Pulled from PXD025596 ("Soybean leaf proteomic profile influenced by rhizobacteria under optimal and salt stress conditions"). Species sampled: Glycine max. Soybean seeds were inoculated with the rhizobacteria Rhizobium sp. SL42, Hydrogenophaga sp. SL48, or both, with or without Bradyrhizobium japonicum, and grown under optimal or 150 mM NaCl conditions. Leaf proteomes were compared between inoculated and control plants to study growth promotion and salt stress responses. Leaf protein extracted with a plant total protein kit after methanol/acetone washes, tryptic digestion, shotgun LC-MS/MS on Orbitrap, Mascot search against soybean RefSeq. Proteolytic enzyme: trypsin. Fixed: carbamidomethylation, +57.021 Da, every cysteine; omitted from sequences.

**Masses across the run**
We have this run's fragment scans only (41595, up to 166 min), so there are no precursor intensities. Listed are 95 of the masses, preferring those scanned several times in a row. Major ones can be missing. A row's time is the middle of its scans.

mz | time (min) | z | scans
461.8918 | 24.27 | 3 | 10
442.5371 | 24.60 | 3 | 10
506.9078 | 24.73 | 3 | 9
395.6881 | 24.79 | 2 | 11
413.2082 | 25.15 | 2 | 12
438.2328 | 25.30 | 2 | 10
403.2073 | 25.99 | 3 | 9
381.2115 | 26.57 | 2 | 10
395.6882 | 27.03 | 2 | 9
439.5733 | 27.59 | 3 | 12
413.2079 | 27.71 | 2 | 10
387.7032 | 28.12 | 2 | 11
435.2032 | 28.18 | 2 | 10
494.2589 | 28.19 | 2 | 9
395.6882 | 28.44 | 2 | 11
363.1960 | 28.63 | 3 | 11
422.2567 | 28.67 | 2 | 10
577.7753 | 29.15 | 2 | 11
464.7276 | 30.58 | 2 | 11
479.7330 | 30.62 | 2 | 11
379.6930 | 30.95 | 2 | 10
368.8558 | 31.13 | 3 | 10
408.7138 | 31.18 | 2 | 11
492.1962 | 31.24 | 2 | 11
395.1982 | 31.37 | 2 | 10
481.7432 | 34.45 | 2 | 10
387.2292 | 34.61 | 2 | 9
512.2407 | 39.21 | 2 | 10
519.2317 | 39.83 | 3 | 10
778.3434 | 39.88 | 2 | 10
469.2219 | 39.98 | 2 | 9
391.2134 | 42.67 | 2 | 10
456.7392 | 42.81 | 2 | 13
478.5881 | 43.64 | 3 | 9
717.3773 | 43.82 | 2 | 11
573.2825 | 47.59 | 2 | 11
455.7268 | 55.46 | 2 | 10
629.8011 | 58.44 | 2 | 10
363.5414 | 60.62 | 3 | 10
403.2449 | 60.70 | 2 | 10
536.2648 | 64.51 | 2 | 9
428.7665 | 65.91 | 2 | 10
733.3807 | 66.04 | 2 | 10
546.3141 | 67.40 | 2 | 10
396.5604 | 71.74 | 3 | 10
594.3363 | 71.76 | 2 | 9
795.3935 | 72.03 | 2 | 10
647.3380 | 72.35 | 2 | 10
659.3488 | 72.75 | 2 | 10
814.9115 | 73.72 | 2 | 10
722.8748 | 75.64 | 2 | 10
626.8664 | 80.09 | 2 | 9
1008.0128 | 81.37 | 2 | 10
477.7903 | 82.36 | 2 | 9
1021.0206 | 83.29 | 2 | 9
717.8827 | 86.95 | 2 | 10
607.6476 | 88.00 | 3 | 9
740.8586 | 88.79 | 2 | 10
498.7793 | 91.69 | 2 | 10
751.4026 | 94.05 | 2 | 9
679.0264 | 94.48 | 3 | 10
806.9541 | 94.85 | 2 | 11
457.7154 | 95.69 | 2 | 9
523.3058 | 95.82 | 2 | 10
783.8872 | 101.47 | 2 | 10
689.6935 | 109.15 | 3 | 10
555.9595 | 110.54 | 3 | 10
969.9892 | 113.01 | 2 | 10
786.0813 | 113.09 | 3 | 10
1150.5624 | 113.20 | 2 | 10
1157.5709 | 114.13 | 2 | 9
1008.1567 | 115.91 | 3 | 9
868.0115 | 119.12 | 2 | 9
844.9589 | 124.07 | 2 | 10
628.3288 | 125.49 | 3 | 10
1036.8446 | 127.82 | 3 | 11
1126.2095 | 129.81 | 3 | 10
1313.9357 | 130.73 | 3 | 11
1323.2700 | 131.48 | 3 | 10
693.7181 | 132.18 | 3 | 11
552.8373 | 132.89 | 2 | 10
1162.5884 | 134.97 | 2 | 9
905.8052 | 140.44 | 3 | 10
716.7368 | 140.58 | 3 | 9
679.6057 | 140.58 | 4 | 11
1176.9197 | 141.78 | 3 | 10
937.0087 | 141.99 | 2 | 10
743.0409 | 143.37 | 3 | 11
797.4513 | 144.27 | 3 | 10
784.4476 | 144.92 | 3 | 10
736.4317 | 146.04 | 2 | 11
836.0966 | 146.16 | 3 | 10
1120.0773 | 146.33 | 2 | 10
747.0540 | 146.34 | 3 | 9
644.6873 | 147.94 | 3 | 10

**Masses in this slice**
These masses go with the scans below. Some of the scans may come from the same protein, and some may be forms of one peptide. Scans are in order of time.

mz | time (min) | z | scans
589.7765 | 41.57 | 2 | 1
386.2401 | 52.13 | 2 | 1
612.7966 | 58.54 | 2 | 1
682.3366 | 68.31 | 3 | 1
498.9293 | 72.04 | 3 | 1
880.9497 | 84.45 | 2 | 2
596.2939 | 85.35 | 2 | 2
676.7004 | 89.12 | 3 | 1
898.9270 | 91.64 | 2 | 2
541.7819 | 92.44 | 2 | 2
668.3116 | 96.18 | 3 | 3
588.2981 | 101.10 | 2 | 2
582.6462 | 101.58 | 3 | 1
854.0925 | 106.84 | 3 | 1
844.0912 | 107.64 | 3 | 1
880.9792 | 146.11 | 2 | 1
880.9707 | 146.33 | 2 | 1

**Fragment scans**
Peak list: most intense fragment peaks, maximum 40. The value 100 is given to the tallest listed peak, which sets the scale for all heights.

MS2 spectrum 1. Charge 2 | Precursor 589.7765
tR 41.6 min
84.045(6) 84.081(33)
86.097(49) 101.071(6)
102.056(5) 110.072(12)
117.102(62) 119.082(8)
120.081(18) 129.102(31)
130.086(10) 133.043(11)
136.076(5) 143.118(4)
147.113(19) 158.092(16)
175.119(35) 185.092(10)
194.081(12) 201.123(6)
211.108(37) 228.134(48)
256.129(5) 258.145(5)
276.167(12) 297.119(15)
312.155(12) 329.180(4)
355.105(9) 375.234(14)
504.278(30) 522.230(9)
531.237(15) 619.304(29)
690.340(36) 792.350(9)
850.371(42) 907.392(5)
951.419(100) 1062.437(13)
Matches:
#1 VQTCADEVTR [very high]
From: NADH dehydrogenase [ubiquinone] iron-sulfur protein 3 (nad9, I1LNM2)
Peak annotations: 175.119 = y1+ | 276.167 = y2+ | 375.234 = y3+ | 504.278 = y4+ | 619.304 = y5+ | 690.340 = y6+ | 850.371 = y7+ | 951.419 = y8+ | 228.134 = b2+ | 329.180 = b3+ | 158.092 = y1-NH3+ | 531.237 = y9-H2O++ | 211.108 = b2-NH3+ | 312.155 = b3-NH3+ | 201.123 = int(VT) | 84.045 = E-H2O immonium | 101.071 = Q immonium | 102.056 = E immonium | 133.043 = C(cam) immonium

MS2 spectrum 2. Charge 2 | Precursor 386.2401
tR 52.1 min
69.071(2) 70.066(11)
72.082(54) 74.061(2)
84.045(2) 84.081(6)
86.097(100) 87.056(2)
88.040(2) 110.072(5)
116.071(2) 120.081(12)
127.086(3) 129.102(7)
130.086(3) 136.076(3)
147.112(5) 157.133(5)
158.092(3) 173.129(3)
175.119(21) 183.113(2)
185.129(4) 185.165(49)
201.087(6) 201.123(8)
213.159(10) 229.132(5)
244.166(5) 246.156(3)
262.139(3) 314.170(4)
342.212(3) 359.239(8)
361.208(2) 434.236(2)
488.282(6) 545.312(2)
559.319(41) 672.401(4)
Matches:
#1 VIAEIAR [low]
#2 VLAEIAR [low]
Mass alone cannot separate the I and L versions.
From: Geranylgeranyl pyrophosphate synthase (LOC100788186, I1KRQ8)
Peak annotations (first sequence): 175.119 = y1+ | 246.156 = y2+ | 359.239 = y3+ | 488.282 = y4+ | 559.319 = y5+ | 672.401 = y6+ | 213.159 = b2+ | 158.092 = y1-NH3+ | 229.132 = y2-NH3+ | 342.212 = y3-NH3+ | 185.165 = a2+ | 157.133 = int(IA-CO) | 185.129 = int(IA) | 201.087 = int(AE) | 314.170 = int(IAE) | 72.082 = V immonium | 84.045 = E-H2O immonium | 86.097 = L/I immonium

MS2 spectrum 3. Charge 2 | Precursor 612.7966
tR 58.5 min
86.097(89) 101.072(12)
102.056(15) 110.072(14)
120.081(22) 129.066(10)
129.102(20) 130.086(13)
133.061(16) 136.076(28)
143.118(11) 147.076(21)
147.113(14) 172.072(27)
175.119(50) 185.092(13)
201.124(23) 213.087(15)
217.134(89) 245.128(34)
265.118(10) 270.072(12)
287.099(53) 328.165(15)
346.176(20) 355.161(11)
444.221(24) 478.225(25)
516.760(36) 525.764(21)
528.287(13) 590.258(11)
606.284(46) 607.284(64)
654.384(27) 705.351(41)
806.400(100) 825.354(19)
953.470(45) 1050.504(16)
Matches:
#1 SSPFTVQSSER [very high]
From: Thioredoxin reductase (LOC100794561, I1JGA5)
Peak annotations: 175.119 = y1+ | 478.225 = y4+ | 606.284 = y5+ | 705.351 = y6+ | 806.400 = y7+ | 953.470 = y8+ | 525.764 = y9++ | 516.760 = y9-H2O++ | 147.076 = a2+ | 328.165 = int(PFT-H2O) | 346.176 = int(PFT) | 101.072 = Q immonium | 102.056 = E immonium | 120.081 = F immonium

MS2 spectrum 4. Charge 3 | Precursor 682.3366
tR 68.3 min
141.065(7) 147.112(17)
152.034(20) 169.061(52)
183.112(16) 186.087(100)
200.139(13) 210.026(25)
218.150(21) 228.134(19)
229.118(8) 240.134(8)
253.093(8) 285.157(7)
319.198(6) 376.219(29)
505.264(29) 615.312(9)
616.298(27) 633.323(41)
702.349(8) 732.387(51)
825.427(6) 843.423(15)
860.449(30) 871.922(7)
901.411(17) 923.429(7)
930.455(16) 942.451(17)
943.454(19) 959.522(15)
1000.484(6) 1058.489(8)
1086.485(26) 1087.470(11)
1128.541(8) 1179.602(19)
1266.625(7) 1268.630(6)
Matches:
#1 GQVELDHSGYVQVQEGTAK [very high]
From: Thioredoxin reductase (LOC100794561, I1JGA5)
Peak annotations: 147.112 = y1+ | 218.150 = y2+ | 319.198 = y3+ | 376.219 = y4+ | 505.264 = y5+ | 633.323 = y6+ | 732.387 = y7+ | 860.449 = y8+ | 959.522 = y9+ | 1179.602 = y11+ | 1266.625 = y12+ | 702.349 = y13++ | 930.455 = y17++ | 186.087 = b2+ | 285.157 = b3+ | 923.429 = b9+ | 1086.485 = b10+ | 200.139 = y2-H2O+ | 615.312 = y6-H2O+ | 616.298 = y6-NH3+ | 843.423 = y8-NH3+ | 871.922 = y16-H2O++ | 169.061 = b2-NH3+ | 1058.489 = a10+ | 228.134 = int(QV) | 229.118 = int(VE) | 253.093 = int(DH)

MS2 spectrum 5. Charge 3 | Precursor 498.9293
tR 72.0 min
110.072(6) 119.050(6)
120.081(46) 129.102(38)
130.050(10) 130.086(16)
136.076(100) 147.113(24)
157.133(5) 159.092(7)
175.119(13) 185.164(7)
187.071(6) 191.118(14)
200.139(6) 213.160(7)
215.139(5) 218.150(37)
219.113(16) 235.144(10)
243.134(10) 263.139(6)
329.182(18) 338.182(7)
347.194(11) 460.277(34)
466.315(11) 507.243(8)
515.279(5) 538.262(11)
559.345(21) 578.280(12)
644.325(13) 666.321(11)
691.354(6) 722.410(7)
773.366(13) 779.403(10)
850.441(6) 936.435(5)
Matches:
#1 KIDTGEEYVLEAK [very high]
From: Thioredoxin reductase (LOC100794561, I1JGA5)
Peak annotations: 147.113 = y1+ | 218.150 = y2+ | 347.194 = y3+ | 460.277 = y4+ | 559.345 = y5+ | 722.410 = y6+ | 515.279 = b5+ | 644.325 = b6+ | 773.366 = b7+ | 936.435 = b8+ | 129.102 = y1-H2O+ | 130.086 = y1-NH3+ | 200.139 = y2-H2O+ | 329.182 = y3-H2O+ | 666.321 = b12-NH3++ | 185.164 = int(VL-CO) | 187.071 = int(GE) | 213.160 = int(VL) | 215.139 = int(LE-CO) | 235.144 = int(YV-CO) | 243.134 = int(LE) | 263.139 = int(YV) | 136.076 = Y immonium

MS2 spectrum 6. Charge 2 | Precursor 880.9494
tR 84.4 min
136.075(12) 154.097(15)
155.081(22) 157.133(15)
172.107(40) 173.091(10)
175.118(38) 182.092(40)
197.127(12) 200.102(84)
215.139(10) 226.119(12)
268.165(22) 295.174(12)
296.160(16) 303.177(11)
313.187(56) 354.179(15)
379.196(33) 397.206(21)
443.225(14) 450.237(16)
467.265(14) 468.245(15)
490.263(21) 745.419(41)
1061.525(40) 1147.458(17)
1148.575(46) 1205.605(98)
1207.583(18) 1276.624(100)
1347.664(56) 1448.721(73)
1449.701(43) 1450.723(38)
Matches:
#1 QAITAAGSGCVAALSVER [very high]
From: Thioredoxin reductase (LOC100794561, I1JGA5)
Peak annotations: 175.118 = y1+ | 490.263 = y4+ | 745.419 = y7+ | 1061.525 = y10+ | 1148.575 = y11+ | 1205.605 = y12+ | 1276.624 = y13+ | 1347.664 = y14+ | 1448.721 = y15+ | 200.102 = b2+ | 313.187 = b3+ | 182.092 = b2-H2O+ | 295.174 = b3-H2O+ | 296.160 = b3-NH3+ | 397.206 = b4-NH3+ | 467.265 = b5-H2O+ | 468.245 = b5-NH3+ | 172.107 = a2+ | 155.081 = int(TA-H2O) | 173.091 = int(TA) | 197.127 = int(IT-H2O) | 215.139 = int(IT)

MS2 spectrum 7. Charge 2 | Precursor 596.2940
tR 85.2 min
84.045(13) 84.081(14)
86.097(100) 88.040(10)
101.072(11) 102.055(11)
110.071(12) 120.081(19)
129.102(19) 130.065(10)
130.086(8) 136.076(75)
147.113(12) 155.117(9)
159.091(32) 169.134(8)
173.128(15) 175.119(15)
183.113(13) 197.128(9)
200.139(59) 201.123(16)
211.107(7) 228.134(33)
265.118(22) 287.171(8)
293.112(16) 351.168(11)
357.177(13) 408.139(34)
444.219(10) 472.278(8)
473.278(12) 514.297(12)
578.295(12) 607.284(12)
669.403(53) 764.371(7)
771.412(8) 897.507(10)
Matches:
#1 NIEAWGGLM[Oxidation]GK [low]
#2 NLEAWGGLM[Oxidation]GK [low]
Mass alone cannot separate the I and L versions.
From: PLAT domain-containing protein (LOC100797102, I1K4K1)
Peak annotations (first sequence): 147.113 = y1+ | 351.168 = y3+ | 578.295 = y6+ | 764.371 = y7+ | 228.134 = b2+ | 357.177 = b3+ | 129.102 = y1-H2O+ | 130.086 = y1-NH3+ | 287.171 = y3-CH4SO+ | 514.297 = y6-CH4SO+ | 771.412 = y8-CH4SO+ | 211.107 = b2-NH3+ | 200.139 = a2+ | 84.045 = E-H2O immonium | 84.081 = K-NH3 immonium | 86.097 = L/I immonium | 102.055 = E immonium | 159.091 = W immonium

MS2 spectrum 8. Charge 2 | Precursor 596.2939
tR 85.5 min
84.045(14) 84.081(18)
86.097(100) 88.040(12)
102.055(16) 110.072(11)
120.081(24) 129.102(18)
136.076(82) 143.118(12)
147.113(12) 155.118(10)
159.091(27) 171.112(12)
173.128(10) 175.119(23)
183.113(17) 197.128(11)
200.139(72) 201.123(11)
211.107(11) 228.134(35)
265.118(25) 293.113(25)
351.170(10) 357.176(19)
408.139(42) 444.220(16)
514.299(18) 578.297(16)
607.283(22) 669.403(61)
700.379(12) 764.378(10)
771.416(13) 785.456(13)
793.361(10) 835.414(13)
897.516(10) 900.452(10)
Matches:
#1 NIEAWGGLM[Oxidation]GK [low]
#2 NLEAWGGLM[Oxidation]GK [low]
Mass alone cannot separate the I and L versions.
From: PLAT domain-containing protein (LOC100797102, I1K4K1)
Peak annotations (first sequence): 147.113 = y1+ | 351.170 = y3+ | 578.297 = y6+ | 764.378 = y7+ | 835.414 = y8+ | 228.134 = b2+ | 357.176 = b3+ | 129.102 = y1-H2O+ | 514.299 = y6-CH4SO+ | 700.379 = y7-CH4SO+ | 771.416 = y8-CH4SO+ | 900.452 = y9-CH4SO+ | 211.107 = b2-NH3+ | 200.139 = a2+ | 84.045 = E-H2O immonium | 84.081 = K-NH3 immonium | 86.097 = L/I immonium | 102.055 = E immonium | 159.091 = W immonium

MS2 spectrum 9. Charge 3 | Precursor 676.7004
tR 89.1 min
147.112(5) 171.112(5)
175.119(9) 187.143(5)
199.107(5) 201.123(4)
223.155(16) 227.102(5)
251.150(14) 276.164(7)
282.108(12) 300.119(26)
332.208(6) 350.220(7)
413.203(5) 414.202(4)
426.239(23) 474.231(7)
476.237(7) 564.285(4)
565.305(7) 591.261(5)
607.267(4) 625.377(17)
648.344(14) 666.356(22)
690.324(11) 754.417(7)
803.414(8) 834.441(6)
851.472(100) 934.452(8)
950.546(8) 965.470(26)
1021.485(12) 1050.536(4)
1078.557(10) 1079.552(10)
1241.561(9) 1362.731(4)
Matches:
#1 HIVSQTPSDLVPESHLLR [very high]
From: Geranylgeranyl pyrophosphate synthase (LOC100788186, I1KRQ8)
Peak annotations: 175.119 = y1+ | 625.377 = y5+ | 754.417 = y6+ | 851.472 = y7+ | 426.239 = y7++ | 950.546 = y8+ | 1362.731 = y12+ | 251.150 = b2+ | 350.220 = b3+ | 565.305 = b5+ | 666.356 = b6+ | 965.470 = b9+ | 1078.557 = b10+ | 834.441 = y7-NH3+ | 332.208 = b3-H2O+ | 648.344 = b6-H2O+ | 474.231 = b9-H2O++ | 223.155 = a2+ | 171.112 = int(TP-CO) | 199.107 = int(TP) | 227.102 = int(PE) | 282.108 = int(PSD-H2O) | 300.119 = int(PSD) | 413.203 = int(PSDL) | 1079.552 = b10+ 13C

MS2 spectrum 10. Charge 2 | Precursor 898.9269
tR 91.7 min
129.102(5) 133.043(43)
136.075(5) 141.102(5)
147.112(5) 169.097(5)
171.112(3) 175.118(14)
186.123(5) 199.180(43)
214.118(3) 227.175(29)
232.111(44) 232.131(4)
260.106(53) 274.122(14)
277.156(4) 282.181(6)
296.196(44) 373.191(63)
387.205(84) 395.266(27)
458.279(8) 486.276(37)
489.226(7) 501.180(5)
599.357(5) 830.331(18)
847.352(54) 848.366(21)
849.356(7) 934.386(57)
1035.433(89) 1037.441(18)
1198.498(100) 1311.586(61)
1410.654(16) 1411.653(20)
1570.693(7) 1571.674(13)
Matches:
#1 LICVLYTSPTCGPCR [very high]
From: Thioredoxin reductase (LOC100794561, I1JGA5)
Peak annotations: 175.118 = y1+ | 489.226 = y4+ | 847.352 = y7+ | 934.386 = y8+ | 1035.433 = y9+ | 1198.498 = y10+ | 1311.586 = y11+ | 1410.654 = y12+ | 1570.693 = y13+ | 227.175 = b2+ | 387.205 = b3+ | 486.276 = b4+ | 599.357 = b5+ | 830.331 = y7-NH3+ | 199.180 = a2+ | 458.279 = a4+ | 232.111 = int(CV-CO) | 260.106 = int(CV) | 274.122 = int(IC) | 277.156 = int(LY) | 373.191 = int(ICV) | 133.043 = C(cam) immonium | 136.075 = Y immonium | 1411.653 = y12+ 13C

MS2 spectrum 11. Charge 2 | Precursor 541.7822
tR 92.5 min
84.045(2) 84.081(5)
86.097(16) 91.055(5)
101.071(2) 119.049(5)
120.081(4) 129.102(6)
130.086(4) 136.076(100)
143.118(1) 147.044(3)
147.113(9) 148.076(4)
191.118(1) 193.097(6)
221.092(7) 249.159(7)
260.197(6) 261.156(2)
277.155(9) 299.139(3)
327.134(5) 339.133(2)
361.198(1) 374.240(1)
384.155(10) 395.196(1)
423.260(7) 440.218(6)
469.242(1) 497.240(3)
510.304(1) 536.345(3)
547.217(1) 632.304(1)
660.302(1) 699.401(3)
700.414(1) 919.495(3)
Matches:
#1 YGYYIYIK [very high]
From: PLAT domain-containing protein (LOC100797102, I1K4K1)
Peak annotations: 147.113 = y1+ | 260.197 = y2+ | 423.260 = y3+ | 536.345 = y4+ | 699.401 = y5+ | 919.495 = y7+ | 221.092 = b2+ | 384.155 = b3+ | 547.217 = b4+ | 660.302 = b5+ | 129.102 = y1-H2O+ | 130.086 = y1-NH3+ | 193.097 = a2+ | 632.304 = a5+ | 249.159 = int(YI-CO) | 277.155 = int(YI) | 299.139 = int(YY-CO) | 327.134 = int(YY) | 440.218 = int(YYI) | 497.240 = int(GYYI) | 84.081 = K-NH3 immonium | 86.097 = L/I immonium | 136.076 = Y immonium

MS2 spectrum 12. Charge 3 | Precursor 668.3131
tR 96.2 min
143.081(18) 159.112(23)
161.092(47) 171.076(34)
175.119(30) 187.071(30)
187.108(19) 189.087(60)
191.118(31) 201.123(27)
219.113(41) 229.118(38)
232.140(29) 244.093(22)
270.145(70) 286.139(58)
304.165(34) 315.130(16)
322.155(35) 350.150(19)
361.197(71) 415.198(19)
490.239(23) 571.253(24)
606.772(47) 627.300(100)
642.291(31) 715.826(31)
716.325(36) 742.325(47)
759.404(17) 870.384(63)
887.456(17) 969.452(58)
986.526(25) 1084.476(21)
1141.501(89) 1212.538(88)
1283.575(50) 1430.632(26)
Matches:
#1 TSVEGVFAAGDVQDHEWR [very high]
From: Thioredoxin reductase (LOC100794561, I1JGA5)
Peak annotations: 175.119 = y1+ | 361.197 = y2+ | 490.239 = y3+ | 627.300 = y4+ | 742.325 = y5+ | 870.384 = y6+ | 969.452 = y7+ | 1084.476 = y8+ | 1141.501 = y9+ | 571.253 = y9++ | 1212.538 = y10+ | 606.772 = y10++ | 1283.575 = y11+ | 642.291 = y11++ | 1430.632 = y12+ | 715.826 = y12++ | 189.087 = b2+ | 171.076 = b2-H2O+ | 270.145 = b3-H2O+ | 161.092 = a2+ | 143.081 = int(AA) | 159.112 = int(SV-CO) | 187.071 = int(EG) | 187.108 = int(SV) | 191.118 = int(FA-CO) | 201.123 = int(VE-CO) | 219.113 = int(FA) | 229.118 = int(VE) | 244.093 = int(QD) | 286.139 = int(VEG) | 304.165 = int(GVF) | 315.130 = int(AAGD) | 716.325 = y12++ 13C

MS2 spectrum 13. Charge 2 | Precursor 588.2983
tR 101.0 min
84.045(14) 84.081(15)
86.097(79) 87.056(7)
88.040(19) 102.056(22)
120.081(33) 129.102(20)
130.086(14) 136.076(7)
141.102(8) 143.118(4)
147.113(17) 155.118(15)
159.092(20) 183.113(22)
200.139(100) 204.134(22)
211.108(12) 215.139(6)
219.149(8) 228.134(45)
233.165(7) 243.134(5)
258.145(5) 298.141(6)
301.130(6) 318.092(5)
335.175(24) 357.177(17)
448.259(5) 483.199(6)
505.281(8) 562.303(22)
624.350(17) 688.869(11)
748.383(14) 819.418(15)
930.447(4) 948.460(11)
Matches:
#1 NIEAWGGLMGK [low]
#2 NLEAWGGLMGK [low]
Mass alone cannot separate the I and L versions.
From: PLAT domain-containing protein (LOC100797102, I1K4K1)
Peak annotations (first sequence): 147.113 = y1+ | 204.134 = y2+ | 335.175 = y3+ | 448.259 = y4+ | 505.281 = y5+ | 562.303 = y6+ | 748.383 = y7+ | 819.418 = y8+ | 948.460 = y9+ | 228.134 = b2+ | 357.177 = b3+ | 129.102 = y1-H2O+ | 130.086 = y1-NH3+ | 930.447 = y9-H2O+ | 211.108 = b2-NH3+ | 87.056 = a1+ | 200.139 = a2+ | 215.139 = int(IE-CO) | 243.134 = int(IE) | 301.130 = int(WGG) | 84.045 = E-H2O immonium | 84.081 = K-NH3 immonium | 86.097 = L/I immonium | 102.056 = E immonium | 159.092 = W immonium

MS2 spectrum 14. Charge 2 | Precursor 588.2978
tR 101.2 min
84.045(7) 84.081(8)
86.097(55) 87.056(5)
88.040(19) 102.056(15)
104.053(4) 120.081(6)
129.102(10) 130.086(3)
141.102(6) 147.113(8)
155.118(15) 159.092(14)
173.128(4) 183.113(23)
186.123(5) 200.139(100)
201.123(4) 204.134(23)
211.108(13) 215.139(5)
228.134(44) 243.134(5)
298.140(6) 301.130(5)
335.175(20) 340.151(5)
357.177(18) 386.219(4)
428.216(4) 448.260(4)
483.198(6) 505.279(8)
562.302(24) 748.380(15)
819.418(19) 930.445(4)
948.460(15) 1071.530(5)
Matches:
#1 NIEAWGGLMGK [low]
#2 NLEAWGGLMGK [low]
Mass alone cannot separate the I and L versions.
From: PLAT domain-containing protein (LOC100797102, I1K4K1)
Peak annotations (first sequence): 147.113 = y1+ | 204.134 = y2+ | 335.175 = y3+ | 448.260 = y4+ | 505.279 = y5+ | 562.302 = y6+ | 748.380 = y7+ | 819.418 = y8+ | 948.460 = y9+ | 228.134 = b2+ | 357.177 = b3+ | 428.216 = b4+ | 129.102 = y1-H2O+ | 130.086 = y1-NH3+ | 186.123 = y2-H2O+ | 930.445 = y9-H2O+ | 211.108 = b2-NH3+ | 340.151 = b3-NH3+ | 87.056 = a1+ | 200.139 = a2+ | 215.139 = int(IE-CO) | 243.134 = int(IE) | 301.130 = int(WGG) | 84.045 = E-H2O immonium | 84.081 = K-NH3 immonium | 86.097 = L/I immonium | 102.056 = E immonium | 104.053 = M immonium | 159.092 = W immonium

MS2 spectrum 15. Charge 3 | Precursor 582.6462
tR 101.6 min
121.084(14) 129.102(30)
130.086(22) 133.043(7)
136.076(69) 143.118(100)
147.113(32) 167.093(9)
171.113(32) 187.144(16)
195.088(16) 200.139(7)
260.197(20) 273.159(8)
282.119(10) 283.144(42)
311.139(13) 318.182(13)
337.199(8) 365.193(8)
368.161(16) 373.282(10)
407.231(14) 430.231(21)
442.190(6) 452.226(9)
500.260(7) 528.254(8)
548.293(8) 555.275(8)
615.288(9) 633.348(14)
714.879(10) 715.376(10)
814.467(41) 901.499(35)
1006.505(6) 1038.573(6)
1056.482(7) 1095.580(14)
Matches:
#1 GLFYGIGHSPNTELLK [very high]
From: Thioredoxin reductase (LOC100794561, I1JGA5)
Peak annotations: 147.113 = y1+ | 260.197 = y2+ | 373.282 = y3+ | 187.144 = y3++ | 814.467 = y7+ | 901.499 = y8+ | 1095.580 = y10+ | 548.293 = y10++ | 633.348 = y12++ | 714.879 = y13++ | 171.113 = b2+ | 318.182 = b3+ | 129.102 = y1-H2O+ | 130.086 = y1-NH3+ | 143.118 = a2+ | 167.093 = int(GH-CO) | 195.088 = int(GH) | 282.119 = int(GHS) | 283.144 = int(FY-CO) | 311.139 = int(FY) | 365.193 = int(GIGH) | 368.161 = int(FYG) | 555.275 = int(PNTEL) | 136.076 = Y immonium | 715.376 = y13++ 13C

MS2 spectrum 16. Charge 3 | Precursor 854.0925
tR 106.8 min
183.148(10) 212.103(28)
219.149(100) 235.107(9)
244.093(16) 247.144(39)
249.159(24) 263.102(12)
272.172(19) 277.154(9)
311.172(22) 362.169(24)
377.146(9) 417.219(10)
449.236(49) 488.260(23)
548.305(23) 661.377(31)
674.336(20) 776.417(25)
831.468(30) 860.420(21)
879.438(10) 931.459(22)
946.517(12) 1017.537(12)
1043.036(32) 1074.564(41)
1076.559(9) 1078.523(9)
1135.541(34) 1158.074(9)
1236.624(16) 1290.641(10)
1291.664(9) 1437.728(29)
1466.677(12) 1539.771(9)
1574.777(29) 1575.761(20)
Matches:
#1 VFDNPNVTVHFNTEAVDLVSNTK [very high]
From: a variant or close relative of Thioredoxin reductase (LOC100794561, I1JGA5)
Peak annotations: 449.236 = y4+ | 548.305 = y5+ | 661.377 = y6+ | 776.417 = y7+ | 946.517 = y9+ | 1290.641 = y12+ | 1437.728 = y13+ | 1574.777 = y14+ | 1043.036 = y19++ | 247.144 = b2+ | 362.169 = b3+ | 879.438 = y16-NH3++ | 219.149 = a2+ | 212.103 = int(NP) | 235.107 = int(FD-CO) | 263.102 = int(FD) | 311.172 = int(PNV) | 377.146 = int(FDN)

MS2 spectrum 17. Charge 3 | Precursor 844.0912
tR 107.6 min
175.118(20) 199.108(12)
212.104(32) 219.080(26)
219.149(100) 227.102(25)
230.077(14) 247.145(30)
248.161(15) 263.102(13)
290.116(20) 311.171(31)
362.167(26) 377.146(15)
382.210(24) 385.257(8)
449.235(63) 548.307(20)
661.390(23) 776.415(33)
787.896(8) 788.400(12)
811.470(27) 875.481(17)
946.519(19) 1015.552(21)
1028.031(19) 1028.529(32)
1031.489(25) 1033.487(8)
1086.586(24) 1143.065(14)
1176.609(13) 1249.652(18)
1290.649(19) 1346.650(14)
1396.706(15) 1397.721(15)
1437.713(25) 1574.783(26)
Matches:
#1 VFDNPNVAVHFNTEAVDLVSNTK [very high]
From: Thioredoxin reductase (LOC100794561, I1JGA5)
Peak annotations: 248.161 = y2+ | 449.235 = y4+ | 548.307 = y5+ | 661.390 = y6+ | 776.415 = y7+ | 875.481 = y8+ | 946.519 = y9+ | 1176.609 = y11+ | 1290.649 = y12+ | 1437.713 = y13+ | 1574.783 = y14+ | 787.896 = y14++ | 1028.031 = y19++ | 247.145 = b2+ | 362.167 = b3+ | 219.149 = a2+ | 212.104 = int(NP) | 230.077 = int(DN) | 263.102 = int(FD) | 311.171 = int(PNV) | 377.146 = int(FDN) | 382.210 = int(PNVA) | 788.400 = y14++ 13C | 1028.529 = y19++ 13C

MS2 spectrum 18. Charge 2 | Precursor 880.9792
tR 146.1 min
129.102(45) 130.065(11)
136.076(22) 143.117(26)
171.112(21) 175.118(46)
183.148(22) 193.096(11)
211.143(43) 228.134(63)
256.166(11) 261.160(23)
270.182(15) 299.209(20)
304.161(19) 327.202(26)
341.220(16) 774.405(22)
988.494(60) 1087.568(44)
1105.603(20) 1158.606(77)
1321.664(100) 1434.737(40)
Matches:
#1 AVGVLYAVVDDIIEER [very high]
From: Geranylgeranyl pyrophosphate synthase (LOC100788186, I1KRQ8)
Peak annotations: 175.118 = y1+ | 304.161 = y2+ | 774.405 = y6+ | 988.494 = y8+ | 1087.568 = y9+ | 1158.606 = y10+ | 1321.664 = y11+ | 1434.737 = y12+ | 171.112 = b2+ | 228.134 = b3+ | 327.202 = b4+ | 143.117 = a2+ | 299.209 = a4+ | 256.166 = int(VGV) | 270.182 = int(GVL) | 136.076 = Y immonium

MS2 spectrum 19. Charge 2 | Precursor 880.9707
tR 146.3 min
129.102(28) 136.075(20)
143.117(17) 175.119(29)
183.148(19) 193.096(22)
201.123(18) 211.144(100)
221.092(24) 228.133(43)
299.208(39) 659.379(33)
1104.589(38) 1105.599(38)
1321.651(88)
Same precursor as scan 18 and at about the same time. Shared peaks include that scan's b3+, y1+ and y11+.
Matches:
#1 AVGVLYAVVDDIIEER [high]
From: Geranylgeranyl pyrophosphate synthase (LOC100788186, I1KRQ8)
Peak annotations: 175.119 = y1+ | 659.379 = y5+ | 1321.651 = y11+ | 228.133 = b3+ | 143.117 = a2+ | 136.075 = Y immonium

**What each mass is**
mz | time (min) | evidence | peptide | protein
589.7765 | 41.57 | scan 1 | VQTCADEVTR | nad9
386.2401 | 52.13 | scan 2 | VIAEIAR (I or L uncertain) | Geranylgeranyl pyrophosphate synthase (I1KRQ8)
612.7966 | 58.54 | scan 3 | SSPFTVQSSER | Thioredoxin reductase (I1JGA5)
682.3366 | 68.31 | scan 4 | GQVELDHSGYVQVQEGTAK | Thioredoxin reductase (I1JGA5)
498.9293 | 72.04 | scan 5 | KIDTGEEYVLEAK | Thioredoxin reductase (I1JGA5)
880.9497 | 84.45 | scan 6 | QAITAAGSGCVAALSVER | Thioredoxin reductase (I1JGA5)
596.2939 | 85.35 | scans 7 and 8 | NIEAWGGLM[Oxidation]GK (I or L uncertain) | PLAT domain-containing protein (I1K4K1)
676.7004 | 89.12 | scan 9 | HIVSQTPSDLVPESHLLR | Geranylgeranyl pyrophosphate synthase (I1KRQ8)
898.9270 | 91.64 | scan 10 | LICVLYTSPTCGPCR | Thioredoxin reductase (I1JGA5)
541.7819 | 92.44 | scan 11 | YGYYIYIK | PLAT domain-containing protein (I1K4K1)
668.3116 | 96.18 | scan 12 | TSVEGVFAAGDVQDHEWR | Thioredoxin reductase (I1JGA5)
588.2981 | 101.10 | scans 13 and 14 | NIEAWGGLMGK (I or L uncertain) | PLAT domain-containing protein (I1K4K1)
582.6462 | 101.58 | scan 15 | GLFYGIGHSPNTELLK | Thioredoxin reductase (I1JGA5)
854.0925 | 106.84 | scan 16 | VFDNPNVTVHFNTEAVDLVSNTK | a variant or close relative of Thioredoxin reductase (I1JGA5)
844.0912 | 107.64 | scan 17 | VFDNPNVAVHFNTEAVDLVSNTK | Thioredoxin reductase (I1JGA5)
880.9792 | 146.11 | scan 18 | AVGVLYAVVDDIIEER | Geranylgeranyl pyrophosphate synthase (I1KRQ8)
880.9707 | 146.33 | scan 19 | AVGVLYAVVDDIIEER | Geranylgeranyl pyrophosphate synthase (I1KRQ8)

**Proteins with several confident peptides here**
- Scans 2, 9, 18 and 19: 3 peptides of Geranylgeranyl pyrophosphate synthase (LOC100788186, I1KRQ8). These scans cover residues 170-194 and 255-270 of its 342 residues.
- Scans 3, 4, 5, 6, 10, 12, 15, 16 and 17: 9 peptides of Thioredoxin reductase (LOC100794561, I1JGA5) or of its close relatives.
- Scans 7, 8, 11, 13 and 14: 2 peptides of PLAT domain-containing protein (LOC100797102, I1K4K1). These scans cover residues 59-77 of its 191 residues.